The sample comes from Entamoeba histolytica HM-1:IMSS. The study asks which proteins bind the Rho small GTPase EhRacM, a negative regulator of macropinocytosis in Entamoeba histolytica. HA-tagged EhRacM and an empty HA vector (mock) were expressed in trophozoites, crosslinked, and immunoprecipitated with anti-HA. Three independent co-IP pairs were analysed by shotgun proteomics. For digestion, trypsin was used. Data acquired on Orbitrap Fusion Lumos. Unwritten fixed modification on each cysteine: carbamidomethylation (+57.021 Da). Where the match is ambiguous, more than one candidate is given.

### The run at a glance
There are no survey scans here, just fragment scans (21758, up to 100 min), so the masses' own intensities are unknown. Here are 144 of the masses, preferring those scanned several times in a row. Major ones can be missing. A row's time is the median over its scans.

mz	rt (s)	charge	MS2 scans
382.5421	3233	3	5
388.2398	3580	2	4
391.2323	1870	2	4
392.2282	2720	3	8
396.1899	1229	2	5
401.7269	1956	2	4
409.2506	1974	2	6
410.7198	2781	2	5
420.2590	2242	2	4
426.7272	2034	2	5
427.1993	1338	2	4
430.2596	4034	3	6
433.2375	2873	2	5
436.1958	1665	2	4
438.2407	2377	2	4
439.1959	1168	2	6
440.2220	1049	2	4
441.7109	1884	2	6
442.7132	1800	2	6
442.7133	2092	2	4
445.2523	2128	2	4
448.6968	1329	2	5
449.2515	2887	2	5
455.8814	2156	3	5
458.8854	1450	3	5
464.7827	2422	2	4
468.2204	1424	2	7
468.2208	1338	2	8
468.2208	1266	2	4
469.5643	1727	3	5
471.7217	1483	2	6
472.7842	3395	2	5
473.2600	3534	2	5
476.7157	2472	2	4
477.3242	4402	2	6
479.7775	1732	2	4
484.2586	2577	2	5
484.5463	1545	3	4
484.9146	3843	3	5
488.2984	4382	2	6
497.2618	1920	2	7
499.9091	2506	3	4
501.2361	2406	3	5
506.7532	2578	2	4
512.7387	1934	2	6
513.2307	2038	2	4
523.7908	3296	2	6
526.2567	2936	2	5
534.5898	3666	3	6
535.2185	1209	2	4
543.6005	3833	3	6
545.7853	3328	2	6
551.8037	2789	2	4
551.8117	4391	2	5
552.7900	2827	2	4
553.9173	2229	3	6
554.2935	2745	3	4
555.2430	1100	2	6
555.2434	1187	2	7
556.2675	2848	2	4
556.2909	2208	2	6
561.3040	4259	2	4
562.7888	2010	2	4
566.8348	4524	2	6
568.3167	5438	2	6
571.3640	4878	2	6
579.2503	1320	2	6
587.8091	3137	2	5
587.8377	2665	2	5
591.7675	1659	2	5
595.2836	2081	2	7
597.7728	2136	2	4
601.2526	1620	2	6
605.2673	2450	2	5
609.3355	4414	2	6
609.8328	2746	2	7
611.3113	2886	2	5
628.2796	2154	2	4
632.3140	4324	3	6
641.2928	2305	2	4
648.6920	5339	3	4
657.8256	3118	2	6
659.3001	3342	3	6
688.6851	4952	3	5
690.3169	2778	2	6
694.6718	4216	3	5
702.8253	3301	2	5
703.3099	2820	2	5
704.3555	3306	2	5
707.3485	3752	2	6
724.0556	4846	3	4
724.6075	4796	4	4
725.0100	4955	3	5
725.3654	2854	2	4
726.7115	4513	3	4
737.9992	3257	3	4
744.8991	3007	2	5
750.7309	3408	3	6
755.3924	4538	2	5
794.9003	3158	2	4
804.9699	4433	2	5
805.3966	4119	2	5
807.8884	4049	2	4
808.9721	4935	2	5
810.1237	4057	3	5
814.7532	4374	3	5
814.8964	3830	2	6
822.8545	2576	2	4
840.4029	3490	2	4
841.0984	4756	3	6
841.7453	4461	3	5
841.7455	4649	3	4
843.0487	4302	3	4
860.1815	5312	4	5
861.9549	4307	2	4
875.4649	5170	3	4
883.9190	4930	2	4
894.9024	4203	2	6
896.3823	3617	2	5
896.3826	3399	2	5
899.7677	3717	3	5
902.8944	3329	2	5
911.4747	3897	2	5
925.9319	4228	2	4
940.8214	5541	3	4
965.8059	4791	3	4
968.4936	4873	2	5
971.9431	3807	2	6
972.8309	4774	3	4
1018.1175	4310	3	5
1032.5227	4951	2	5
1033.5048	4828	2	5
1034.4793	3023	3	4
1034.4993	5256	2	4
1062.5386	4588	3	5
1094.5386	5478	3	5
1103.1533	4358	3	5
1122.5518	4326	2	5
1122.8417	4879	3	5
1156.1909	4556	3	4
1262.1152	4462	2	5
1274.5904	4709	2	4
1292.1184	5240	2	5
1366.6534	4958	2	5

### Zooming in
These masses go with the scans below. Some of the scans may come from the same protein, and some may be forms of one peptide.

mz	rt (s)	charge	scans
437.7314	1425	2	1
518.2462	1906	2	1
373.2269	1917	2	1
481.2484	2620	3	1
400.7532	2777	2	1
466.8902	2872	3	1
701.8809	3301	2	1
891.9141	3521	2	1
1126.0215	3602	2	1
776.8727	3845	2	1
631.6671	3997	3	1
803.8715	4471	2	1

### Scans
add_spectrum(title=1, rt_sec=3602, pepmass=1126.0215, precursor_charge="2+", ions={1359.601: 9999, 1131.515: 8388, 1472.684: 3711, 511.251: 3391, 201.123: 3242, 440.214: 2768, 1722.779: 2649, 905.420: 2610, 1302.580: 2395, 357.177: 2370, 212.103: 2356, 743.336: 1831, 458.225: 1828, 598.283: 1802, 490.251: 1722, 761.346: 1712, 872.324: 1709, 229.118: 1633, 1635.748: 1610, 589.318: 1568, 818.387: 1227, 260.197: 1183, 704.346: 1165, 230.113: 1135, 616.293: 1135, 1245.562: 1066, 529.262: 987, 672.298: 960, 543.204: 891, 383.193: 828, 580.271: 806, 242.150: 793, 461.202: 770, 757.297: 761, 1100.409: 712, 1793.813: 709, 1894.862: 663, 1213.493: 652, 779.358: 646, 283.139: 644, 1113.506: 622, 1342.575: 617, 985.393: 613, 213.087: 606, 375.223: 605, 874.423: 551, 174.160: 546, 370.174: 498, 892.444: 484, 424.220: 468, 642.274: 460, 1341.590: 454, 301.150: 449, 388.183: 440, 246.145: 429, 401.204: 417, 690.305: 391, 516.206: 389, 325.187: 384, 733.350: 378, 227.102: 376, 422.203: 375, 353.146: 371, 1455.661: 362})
Shortlist:
1) DIQTASYIGGNPESNDVDDLK (very high, 99%)
Protein: RNA helicase (EHI_036900, C4M9V7)
Ions assigned: [(260.197, "y2"), (375.223, "y3"), (490.251, "y4"), (589.318, "y5"), (704.346, "y6"), (818.387, "y7"), (905.420, "y8"), (1131.515, "y10"), (1245.562, "y11"), (1302.580, "y12"), (1359.601, "y13"), (1472.684, "y14"), (1635.748, "y15"), (1722.779, "y16"), (1793.813, "y17"), (1894.862, "y18"), (229.118, "b2"), (357.177, "b3"), (458.225, "b4"), (529.262, "b5"), (616.293, "b6"), (779.358, "b7"), (892.444, "b8"), (1113.506, "y10-H2O"), (1341.590, "y13-H2O"), (1342.575, "y13-NH3"), (1455.661, "y14-NH3"), (440.214, "b4-H2O"), (511.251, "b5-H2O"), (598.283, "b6-H2O"), (761.346, "b7-H2O"), (874.423, "b8-H2O"), (201.123, "a2"), (212.103, "internal-NP"), (227.102, "internal-PE"), (230.113, "internal-QT"), (242.150, "internal-IQ"), (283.139, "internal-QTA-H2O"), (301.150, "internal-QTA"), (388.183, "internal-QTAS"), (543.204, "internal-PESND"), (642.274, "internal-PESNDV")]

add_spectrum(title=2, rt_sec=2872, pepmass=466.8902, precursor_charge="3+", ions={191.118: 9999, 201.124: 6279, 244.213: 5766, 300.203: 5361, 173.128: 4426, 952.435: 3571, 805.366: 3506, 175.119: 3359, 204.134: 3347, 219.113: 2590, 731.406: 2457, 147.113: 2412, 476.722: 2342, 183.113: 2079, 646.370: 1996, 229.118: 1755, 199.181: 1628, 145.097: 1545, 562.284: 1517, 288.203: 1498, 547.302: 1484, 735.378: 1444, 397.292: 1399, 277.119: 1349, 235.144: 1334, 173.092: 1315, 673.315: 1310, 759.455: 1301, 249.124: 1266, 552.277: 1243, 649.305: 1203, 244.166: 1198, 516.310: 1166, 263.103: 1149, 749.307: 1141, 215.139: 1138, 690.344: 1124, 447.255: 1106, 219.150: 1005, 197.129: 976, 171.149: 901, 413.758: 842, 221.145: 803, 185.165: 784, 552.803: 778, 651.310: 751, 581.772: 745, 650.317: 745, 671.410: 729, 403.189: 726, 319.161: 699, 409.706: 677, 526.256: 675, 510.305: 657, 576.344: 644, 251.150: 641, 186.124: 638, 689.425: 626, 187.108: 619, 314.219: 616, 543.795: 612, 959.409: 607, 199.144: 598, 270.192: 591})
Shortlist:
1) AFEVFDQDKDGK (very high, 99%)
Protein: Calmodulin, putative (EHI_000130, C4MB98)
Ions assigned: [(147.113, "y1"), (204.134, "y2"), (319.161, "y3"), (447.255, "y4"), (562.284, "y5"), (690.344, "y6"), (805.366, "y7"), (403.189, "y7++"), (952.435, "y8"), (476.722, "y8++"), (526.256, "y9++"), (219.113, "b2"), (186.124, "y2-H2O"), (187.108, "y2-NH3"), (673.315, "y6-NH3"), (581.772, "y10-H2O++"), (191.118, "a2")]

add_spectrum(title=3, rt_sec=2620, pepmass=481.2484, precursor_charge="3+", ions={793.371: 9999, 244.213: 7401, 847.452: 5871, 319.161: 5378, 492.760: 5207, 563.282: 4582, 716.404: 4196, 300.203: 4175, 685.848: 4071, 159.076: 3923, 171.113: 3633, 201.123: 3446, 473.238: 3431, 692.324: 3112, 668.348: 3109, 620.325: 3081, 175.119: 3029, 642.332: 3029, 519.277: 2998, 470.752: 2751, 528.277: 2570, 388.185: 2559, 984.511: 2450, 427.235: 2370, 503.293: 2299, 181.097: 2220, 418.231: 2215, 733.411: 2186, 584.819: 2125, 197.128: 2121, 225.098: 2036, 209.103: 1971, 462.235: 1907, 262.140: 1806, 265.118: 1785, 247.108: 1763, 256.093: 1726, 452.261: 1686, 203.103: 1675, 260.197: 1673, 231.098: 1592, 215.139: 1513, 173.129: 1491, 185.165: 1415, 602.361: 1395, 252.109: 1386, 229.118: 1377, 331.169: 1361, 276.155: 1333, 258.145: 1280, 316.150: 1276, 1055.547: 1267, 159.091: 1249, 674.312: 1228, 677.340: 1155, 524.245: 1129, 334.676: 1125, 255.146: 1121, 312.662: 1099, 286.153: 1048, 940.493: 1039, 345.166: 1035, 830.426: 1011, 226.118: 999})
Shortlist:
1) ASDLAHNLTTVGDK (very high, 99%)
Protein: Calmodulin, putative (EHI_000130, C4MB98)
Ions assigned: [(262.140, "y2"), (319.161, "y3"), (418.231, "y4"), (519.277, "y5"), (620.325, "y6"), (733.411, "y7"), (847.452, "y8"), (984.511, "y9"), (492.760, "y9++"), (1055.547, "y10"), (528.277, "y10++"), (584.819, "y11++"), (642.332, "y12++"), (685.848, "y13++"), (159.076, "b2"), (462.235, "b9++"), (830.426, "y8-NH3"), (677.340, "y13-NH3++"), (256.093, "b3-H2O"), (258.145, "internal-TVG"), (316.150, "internal-SDL")]

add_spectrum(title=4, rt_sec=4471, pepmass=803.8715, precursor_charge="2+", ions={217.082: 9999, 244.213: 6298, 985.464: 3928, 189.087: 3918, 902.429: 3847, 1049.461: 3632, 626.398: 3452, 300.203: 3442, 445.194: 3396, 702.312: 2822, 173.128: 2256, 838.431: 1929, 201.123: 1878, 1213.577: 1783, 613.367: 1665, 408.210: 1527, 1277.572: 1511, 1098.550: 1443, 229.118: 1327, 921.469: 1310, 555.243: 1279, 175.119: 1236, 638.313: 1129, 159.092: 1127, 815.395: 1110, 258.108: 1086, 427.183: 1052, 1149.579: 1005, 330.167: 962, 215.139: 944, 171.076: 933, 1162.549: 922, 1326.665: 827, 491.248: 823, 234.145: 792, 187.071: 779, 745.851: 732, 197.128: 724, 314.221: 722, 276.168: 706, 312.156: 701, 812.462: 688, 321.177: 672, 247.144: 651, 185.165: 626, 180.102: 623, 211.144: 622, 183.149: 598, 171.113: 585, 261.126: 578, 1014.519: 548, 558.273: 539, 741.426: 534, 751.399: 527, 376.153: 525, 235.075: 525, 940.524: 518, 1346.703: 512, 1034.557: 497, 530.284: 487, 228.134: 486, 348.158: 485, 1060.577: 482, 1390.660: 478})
Shortlist:
1) SELDIM(ox)SLFM(ox)SSSK (very high, 99%)
Protein: RNA helicase (EHI_036900, C4M9V7)
Ions assigned: [(234.145, "y2"), (321.177, "y3"), (408.210, "y4"), (555.243, "y5"), (702.312, "y6"), (815.395, "y7"), (902.429, "y8"), (1049.461, "y9"), (1162.549, "y10"), (1277.572, "y11"), (1390.660, "y12"), (217.082, "b2"), (330.167, "b3"), (445.194, "b4"), (558.273, "b5"), (491.248, "y5-CH4SO"), (638.313, "y6-CH4SO"), (751.399, "y7-CH4SO"), (838.431, "y8-CH4SO"), (985.464, "y9-CH4SO"), (1098.550, "y10-CH4SO"), (1213.577, "y11-CH4SO"), (1326.665, "y12-CH4SO"), (312.156, "b3-H2O"), (427.183, "b4-H2O"), (189.087, "a2"), (530.284, "a5"), (173.128, "internal-SL-CO"), (201.123, "internal-SL"), (229.118, "internal-LD"), (235.075, "internal-M(ox)S"), (261.126, "internal-IM(ox)"), (348.158, "internal-IM(ox)S"), (376.153, "internal-DIM(ox)")]

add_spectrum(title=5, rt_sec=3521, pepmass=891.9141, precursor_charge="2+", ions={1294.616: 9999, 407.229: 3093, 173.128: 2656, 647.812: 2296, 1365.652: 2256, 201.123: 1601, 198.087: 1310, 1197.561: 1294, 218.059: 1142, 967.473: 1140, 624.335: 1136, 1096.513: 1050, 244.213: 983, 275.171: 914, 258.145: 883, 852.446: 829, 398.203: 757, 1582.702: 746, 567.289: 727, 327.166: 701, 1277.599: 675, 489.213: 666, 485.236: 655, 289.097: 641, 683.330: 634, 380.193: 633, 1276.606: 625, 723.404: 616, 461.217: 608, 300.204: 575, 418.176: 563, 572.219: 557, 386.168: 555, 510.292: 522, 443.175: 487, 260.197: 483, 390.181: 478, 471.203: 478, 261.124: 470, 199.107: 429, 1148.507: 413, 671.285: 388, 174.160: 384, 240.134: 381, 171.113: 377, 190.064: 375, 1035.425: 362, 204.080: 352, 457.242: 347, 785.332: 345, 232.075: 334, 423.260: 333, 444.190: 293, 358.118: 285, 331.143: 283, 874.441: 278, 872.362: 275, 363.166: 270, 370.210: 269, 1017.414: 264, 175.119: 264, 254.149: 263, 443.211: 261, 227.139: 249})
Shortlist:
1) SLGCAPTEDEVNSYIK (very high, 99%)
Protein: Calmodulin, putative (EHI_000130, C4MB98)
Ions assigned: [(260.197, "y2"), (423.260, "y3"), (510.292, "y4"), (624.335, "y5"), (723.404, "y6"), (852.446, "y7"), (967.473, "y8"), (1096.513, "y9"), (1197.561, "y10"), (1294.616, "y11"), (647.812, "y11++"), (1365.652, "y12"), (683.330, "y12++"), (1582.702, "y14"), (201.123, "b2"), (258.145, "b3"), (418.176, "b4"), (489.213, "b5"), (1276.606, "y11-H2O"), (1277.599, "y11-NH3"), (240.134, "b3-H2O"), (471.203, "b5-H2O"), (173.128, "a2"), (390.181, "a4"), (461.217, "a5"), (171.113, "internal-LG"), (190.064, "internal-GC-CO"), (199.107, "internal-PT"), (204.080, "internal-CA-CO"), (218.059, "internal-GC"), (232.075, "internal-CA"), (289.097, "internal-GCA"), (331.143, "internal-LGC"), (443.175, "internal-PTED"), (572.219, "internal-PTEDE"), (671.285, "internal-PTEDEV")]

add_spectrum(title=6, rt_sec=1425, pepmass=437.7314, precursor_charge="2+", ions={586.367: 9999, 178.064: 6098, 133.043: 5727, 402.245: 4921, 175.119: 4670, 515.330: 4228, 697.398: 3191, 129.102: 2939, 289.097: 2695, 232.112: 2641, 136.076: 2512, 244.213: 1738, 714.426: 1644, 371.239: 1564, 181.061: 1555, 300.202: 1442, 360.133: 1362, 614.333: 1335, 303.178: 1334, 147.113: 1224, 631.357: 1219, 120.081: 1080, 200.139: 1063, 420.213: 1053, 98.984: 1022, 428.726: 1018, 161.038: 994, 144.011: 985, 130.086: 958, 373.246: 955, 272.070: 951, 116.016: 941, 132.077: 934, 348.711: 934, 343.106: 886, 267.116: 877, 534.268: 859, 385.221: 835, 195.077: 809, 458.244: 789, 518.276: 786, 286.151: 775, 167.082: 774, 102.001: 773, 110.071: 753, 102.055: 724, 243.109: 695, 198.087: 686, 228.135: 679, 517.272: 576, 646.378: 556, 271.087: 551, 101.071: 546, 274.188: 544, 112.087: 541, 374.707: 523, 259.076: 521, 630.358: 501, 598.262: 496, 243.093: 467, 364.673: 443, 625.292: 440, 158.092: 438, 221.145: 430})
Shortlist:
1) CQAIVQR (very high, 99%)
Protein: RNA helicase (EHI_036900, C4M9V7)
Ions assigned: [(175.119, "y1"), (303.178, "y2"), (402.245, "y3"), (515.330, "y4"), (586.367, "y5"), (714.426, "y6"), (289.097, "b2"), (360.133, "b3"), (158.092, "y1-NH3"), (286.151, "y2-NH3"), (385.221, "y3-NH3"), (697.398, "y6-NH3"), (271.087, "b2-H2O"), (272.070, "b2-NH3"), (343.106, "b3-NH3"), (133.043, "a1"), (428.726, "prec-H2O++"), (200.139, "internal-VQ-CO"), (228.135, "internal-VQ"), (101.071, "immonium Q"), (112.087, "immonium R-NH3")]

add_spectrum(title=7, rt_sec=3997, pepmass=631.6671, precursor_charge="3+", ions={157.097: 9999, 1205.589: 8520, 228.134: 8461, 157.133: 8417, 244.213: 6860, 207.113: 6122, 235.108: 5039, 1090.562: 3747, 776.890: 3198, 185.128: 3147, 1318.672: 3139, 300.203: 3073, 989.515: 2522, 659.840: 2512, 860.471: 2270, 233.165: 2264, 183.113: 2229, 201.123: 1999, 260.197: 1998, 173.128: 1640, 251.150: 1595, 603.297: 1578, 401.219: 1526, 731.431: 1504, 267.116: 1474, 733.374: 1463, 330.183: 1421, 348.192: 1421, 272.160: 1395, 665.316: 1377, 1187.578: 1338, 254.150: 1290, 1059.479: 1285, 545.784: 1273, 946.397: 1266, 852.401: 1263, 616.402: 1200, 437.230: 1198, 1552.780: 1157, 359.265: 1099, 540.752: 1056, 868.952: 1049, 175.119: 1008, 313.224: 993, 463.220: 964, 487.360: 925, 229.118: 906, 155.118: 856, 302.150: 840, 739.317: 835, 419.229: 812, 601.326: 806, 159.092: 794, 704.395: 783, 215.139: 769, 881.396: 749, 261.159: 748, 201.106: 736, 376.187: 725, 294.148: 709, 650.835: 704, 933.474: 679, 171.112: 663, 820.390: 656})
Shortlist:
1) GVAISFIDTEEDEKVLK (very high, 99%)
Protein: RNA helicase (EHI_036900, C4M9V7)
Ions assigned: [(260.197, "y2"), (359.265, "y3"), (487.360, "y4"), (616.402, "y5"), (731.431, "y6"), (860.471, "y7"), (989.515, "y8"), (1090.562, "y9"), (545.784, "y9++"), (1205.589, "y10"), (603.297, "y10++"), (1318.672, "y11"), (659.840, "y11++"), (733.374, "y12++"), (1552.780, "y13"), (776.890, "y13++"), (868.952, "y15++"), (157.097, "b2"), (228.134, "b3"), (1187.578, "y10-H2O"), (650.835, "y11-H2O++"), (157.133, "internal-AI-CO"), (171.112, "internal-VA"), (173.128, "internal-IS-CO"), (183.113, "internal-IS-H2O"), (185.128, "internal-AI"), (201.123, "internal-IS"), (207.113, "internal-SF-CO"), (229.118, "internal-ID"), (233.165, "internal-FI-CO"), (235.108, "internal-SF"), (254.150, "internal-AIS-H2O"), (261.159, "internal-FI"), (272.160, "internal-AIS"), (330.183, "internal-ISF-H2O"), (348.192, "internal-ISF"), (376.187, "internal-FID"), (419.229, "internal-AISF"), (463.220, "internal-SFID")]

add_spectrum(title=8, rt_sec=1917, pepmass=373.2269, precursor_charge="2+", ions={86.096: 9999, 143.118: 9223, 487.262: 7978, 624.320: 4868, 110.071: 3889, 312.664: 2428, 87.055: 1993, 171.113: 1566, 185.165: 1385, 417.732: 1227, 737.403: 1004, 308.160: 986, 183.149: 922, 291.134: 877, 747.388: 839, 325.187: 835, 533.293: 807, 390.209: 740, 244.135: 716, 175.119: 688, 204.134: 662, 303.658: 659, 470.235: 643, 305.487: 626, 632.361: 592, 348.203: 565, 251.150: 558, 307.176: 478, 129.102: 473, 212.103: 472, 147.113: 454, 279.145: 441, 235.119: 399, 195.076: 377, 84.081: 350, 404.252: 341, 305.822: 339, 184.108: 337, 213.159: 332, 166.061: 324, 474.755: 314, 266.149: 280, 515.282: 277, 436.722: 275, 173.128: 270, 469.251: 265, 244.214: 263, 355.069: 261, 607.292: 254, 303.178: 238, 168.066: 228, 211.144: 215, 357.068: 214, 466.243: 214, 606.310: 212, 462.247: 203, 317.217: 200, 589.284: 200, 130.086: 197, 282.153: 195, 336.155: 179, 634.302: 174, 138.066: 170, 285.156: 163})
Shortlist:
1) LVESIGK (very high, 99%)
Protein: RNA helicase (EHI_036900, C4M9V7)
Ions assigned: [(147.113, "y1"), (204.134, "y2"), (317.217, "y3"), (404.252, "y4"), (533.293, "y5"), (632.361, "y6"), (213.159, "b2"), (129.102, "y1-H2O"), (130.086, "y1-NH3"), (515.282, "y5-H2O"), (185.165, "a2"), (84.081, "immonium K-NH3"), (86.096, "immonium L/I")]
Probable second peptide in the scan: GLNPIHPSQR (3+), giving b2 171.113, y1 175.119, b3 285.156, y2 303.178, y3 390.209, y4 487.262, y5 624.320, y6 737.403

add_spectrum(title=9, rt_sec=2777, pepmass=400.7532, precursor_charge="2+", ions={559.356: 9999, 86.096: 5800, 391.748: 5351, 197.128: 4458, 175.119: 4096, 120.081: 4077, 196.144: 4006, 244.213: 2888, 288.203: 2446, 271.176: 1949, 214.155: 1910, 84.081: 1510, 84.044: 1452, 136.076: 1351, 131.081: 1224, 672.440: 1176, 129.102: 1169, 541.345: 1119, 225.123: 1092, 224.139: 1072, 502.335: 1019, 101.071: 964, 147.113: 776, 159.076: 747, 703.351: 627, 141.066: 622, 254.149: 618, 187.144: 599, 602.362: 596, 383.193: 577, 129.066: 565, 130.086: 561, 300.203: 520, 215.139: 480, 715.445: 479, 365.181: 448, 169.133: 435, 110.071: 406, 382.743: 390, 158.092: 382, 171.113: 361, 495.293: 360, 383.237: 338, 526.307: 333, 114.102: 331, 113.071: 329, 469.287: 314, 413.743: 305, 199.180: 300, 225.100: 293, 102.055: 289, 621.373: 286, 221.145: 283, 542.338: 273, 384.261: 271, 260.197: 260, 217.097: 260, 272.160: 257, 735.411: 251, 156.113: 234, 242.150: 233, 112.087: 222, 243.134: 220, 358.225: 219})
Shortlist:
1) QLGTLIR (very high, 99%)
Protein: Calmodulin, putative (EHI_000130, C4MB98)
Ions assigned: [(175.119, "y1"), (288.203, "y2"), (502.335, "y4"), (559.356, "y5"), (672.440, "y6"), (242.150, "b2"), (158.092, "y1-NH3"), (384.261, "y3-NH3"), (541.345, "y5-H2O"), (224.139, "b2-H2O"), (225.123, "b2-NH3"), (383.193, "b4-NH3"), (495.293, "b5-H2O"), (101.071, "a1"), (214.155, "a2"), (271.176, "a3"), (391.748, "prec-H2O++"), (131.081, "internal-GT-CO"), (141.066, "internal-GT-H2O"), (159.076, "internal-GT"), (171.113, "internal-LG"), (187.144, "internal-TL-CO"), (197.128, "internal-TL-H2O"), (215.139, "internal-TL"), (254.149, "internal-LGT-H2O"), (272.160, "internal-LGT"), (84.044, "immonium Q-NH3"), (86.096, "immonium L/I"), (112.087, "immonium R-NH3")]

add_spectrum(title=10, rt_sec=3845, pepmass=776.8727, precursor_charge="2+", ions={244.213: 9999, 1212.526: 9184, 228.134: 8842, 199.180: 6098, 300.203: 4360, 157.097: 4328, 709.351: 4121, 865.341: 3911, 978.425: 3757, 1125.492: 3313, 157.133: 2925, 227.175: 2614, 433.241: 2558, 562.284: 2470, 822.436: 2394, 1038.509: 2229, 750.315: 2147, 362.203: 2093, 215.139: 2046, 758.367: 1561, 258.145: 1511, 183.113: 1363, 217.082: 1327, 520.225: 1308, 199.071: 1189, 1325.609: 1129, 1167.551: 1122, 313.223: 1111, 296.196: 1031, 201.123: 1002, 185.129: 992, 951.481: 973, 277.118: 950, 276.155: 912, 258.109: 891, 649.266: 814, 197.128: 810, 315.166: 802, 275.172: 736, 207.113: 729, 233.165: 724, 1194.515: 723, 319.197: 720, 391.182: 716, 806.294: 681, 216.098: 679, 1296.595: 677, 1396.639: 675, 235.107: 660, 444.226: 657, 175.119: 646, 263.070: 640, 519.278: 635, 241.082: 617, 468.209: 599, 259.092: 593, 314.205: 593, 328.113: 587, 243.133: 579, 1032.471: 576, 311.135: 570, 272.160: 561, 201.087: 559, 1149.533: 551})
Compared with scan 7, the neutral mass is about 340.25 Da lighter. Recurring here: scan 7's b2 and b3. Shifted by that mass: that scan's y5 to 276.155 (y2 here), y6 to 391.182 (y3 here), y7 to 520.225 (y4 here), y8 to 649.266 (y5 here), y9 to 750.315 (y6 here).
Shortlist:
1) GVAISFIDTEEDEK (very high, 99%)
Protein: RNA helicase (EHI_036900, C4M9V7)
Ions assigned: [(276.155, "y2"), (391.182, "y3"), (520.225, "y4"), (649.266, "y5"), (750.315, "y6"), (865.341, "y7"), (978.425, "y8"), (1125.492, "y9"), (1212.526, "y10"), (1325.609, "y11"), (1396.639, "y12"), (157.097, "b2"), (228.134, "b3"), (258.145, "y2-H2O"), (1194.515, "y10-H2O"), (272.160, "internal-AIS")]
Probable second peptide in the scan: IISVDM(ox)DNQEESELFEASQK (3+), giving b2 227.175, y2 275.172, b3 314.205, y3 362.203, y4 433.241, y5 562.284, y6 709.351, y7 822.436, y8 951.481, b9 1032.471, y9 1038.509, y10 1167.551, y11 1296.595

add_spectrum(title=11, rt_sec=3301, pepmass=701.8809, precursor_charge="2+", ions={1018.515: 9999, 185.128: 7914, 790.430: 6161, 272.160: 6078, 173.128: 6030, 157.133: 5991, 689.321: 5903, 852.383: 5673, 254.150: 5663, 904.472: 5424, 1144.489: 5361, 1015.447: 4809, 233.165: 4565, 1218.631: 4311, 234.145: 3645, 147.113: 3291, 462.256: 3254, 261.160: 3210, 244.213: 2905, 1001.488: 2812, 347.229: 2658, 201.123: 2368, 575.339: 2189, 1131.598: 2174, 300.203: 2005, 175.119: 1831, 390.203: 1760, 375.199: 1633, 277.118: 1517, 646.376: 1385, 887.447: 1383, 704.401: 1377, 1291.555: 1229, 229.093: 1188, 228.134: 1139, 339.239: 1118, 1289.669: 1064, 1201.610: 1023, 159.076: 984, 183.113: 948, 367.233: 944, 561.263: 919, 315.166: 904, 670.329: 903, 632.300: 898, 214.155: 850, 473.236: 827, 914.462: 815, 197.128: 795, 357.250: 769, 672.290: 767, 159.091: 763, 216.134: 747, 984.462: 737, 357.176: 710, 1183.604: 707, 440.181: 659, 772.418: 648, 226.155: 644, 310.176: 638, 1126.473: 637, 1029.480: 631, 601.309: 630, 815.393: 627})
Shortlist:
1) LASLNNSGALDLSK (very high, 99%)
Protein: RNA helicase (EHI_036900, C4M9V7)
Ions assigned: [(147.113, "y1"), (234.145, "y2"), (347.229, "y3"), (462.256, "y4"), (575.339, "y5"), (646.376, "y6"), (790.430, "y8"), (904.472, "y9"), (1018.515, "y10"), (1131.598, "y11"), (1218.631, "y12"), (1289.669, "y13"), (185.128, "b2"), (272.160, "b3"), (216.134, "y2-H2O"), (772.418, "y8-H2O"), (887.447, "y9-NH3"), (1001.488, "y10-NH3"), (1201.610, "y12-NH3"), (601.309, "y12-NH3++"), (254.150, "b3-H2O"), (367.233, "b4-H2O"), (157.133, "a2"), (159.076, "internal-AS"), (173.128, "internal-SL-CO"), (183.113, "internal-SL-H2O"), (201.123, "internal-SL"), (228.134, "internal-LN"), (229.093, "internal-NN"), (315.166, "internal-SLN"), (357.176, "internal-GALD")]
Probable second peptide in the scan: IFEYYGAADAER (2+), giving y1 175.119, b2 261.160, y3 375.199, b3 390.203, y5 561.263, y6 632.300, y7 689.321, y8 852.383, y9 1015.447, y10 1144.489, y11 1291.555

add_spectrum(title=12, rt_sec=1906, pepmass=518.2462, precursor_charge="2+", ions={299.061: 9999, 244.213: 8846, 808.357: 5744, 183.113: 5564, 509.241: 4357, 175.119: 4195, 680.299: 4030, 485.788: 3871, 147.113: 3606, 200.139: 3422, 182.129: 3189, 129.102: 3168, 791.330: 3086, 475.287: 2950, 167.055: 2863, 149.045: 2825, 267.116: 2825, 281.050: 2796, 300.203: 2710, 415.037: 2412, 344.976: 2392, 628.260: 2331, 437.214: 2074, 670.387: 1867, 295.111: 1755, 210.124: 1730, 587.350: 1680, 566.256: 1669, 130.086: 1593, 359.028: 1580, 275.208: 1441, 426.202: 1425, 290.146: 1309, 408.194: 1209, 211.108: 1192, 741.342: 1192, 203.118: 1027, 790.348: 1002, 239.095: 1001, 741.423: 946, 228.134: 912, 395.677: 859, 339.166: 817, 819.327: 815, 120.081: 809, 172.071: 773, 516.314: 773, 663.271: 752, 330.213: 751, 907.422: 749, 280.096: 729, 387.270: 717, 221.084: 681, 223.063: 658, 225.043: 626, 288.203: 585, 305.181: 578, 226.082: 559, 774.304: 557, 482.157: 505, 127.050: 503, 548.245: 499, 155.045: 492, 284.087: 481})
Shortlist:
1) QVQNEFDR (very high, 99%)
Protein: RNA helicase (EHI_036900, C4M9V7)
Ions assigned: [(175.119, "y1"), (290.146, "y2"), (437.214, "y3"), (566.256, "y4"), (680.299, "y5"), (808.357, "y6"), (907.422, "y7"), (228.134, "b2"), (548.245, "y4-H2O"), (663.271, "y5-NH3"), (790.348, "y6-H2O"), (791.330, "y6-NH3"), (395.677, "y6-H2O++"), (210.124, "b2-H2O"), (211.108, "b2-NH3"), (339.166, "b3-NH3"), (200.139, "a2"), (509.241, "prec-H2O++"), (120.081, "immonium F")]

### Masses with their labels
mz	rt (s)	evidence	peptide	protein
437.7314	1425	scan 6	CQAIVQR	RNA helicase (C4M9V7)
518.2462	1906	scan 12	QVQNEFDR	RNA helicase (C4M9V7)
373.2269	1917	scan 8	LVESIGK	RNA helicase (C4M9V7)
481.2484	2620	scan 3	ASDLAHNLTTVGDK	Calmodulin, putative (C4MB98)
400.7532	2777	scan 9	QLGTLIR	Calmodulin, putative (C4MB98)
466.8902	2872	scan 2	AFEVFDQDKDGK	Calmodulin, putative (C4MB98)
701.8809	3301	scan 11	LASLNNSGALDLSK	RNA helicase (C4M9V7)
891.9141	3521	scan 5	SLGCAPTEDEVNSYIK	Calmodulin, putative (C4MB98)
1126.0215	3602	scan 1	DIQTASYIGGNPESNDVDDLK	RNA helicase (C4M9V7)
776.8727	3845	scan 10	GVAISFIDTEEDEK	RNA helicase (C4M9V7)
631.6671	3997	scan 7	GVAISFIDTEEDEKVLK	RNA helicase (C4M9V7)
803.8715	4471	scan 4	SELDIM(ox)SLFM(ox)SSSK	RNA helicase (C4M9V7)

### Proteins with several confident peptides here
- Scans 1, 4, 6, 7, 8, 10, 11 and 12: 8 peptides of RNA helicase (EHI_036900, C4M9V7). These scans cover residues 116-123, 128-155, 169-182, 199-212, 292-298 and 377-393 of its 419 residues.
- Scans 2, 3, 5 and 9: 4 peptides of Calmodulin, putative (EHI_000130, C4MB98). These scans cover residues 34-56, 91-102 and 105-118 of its 150 residues.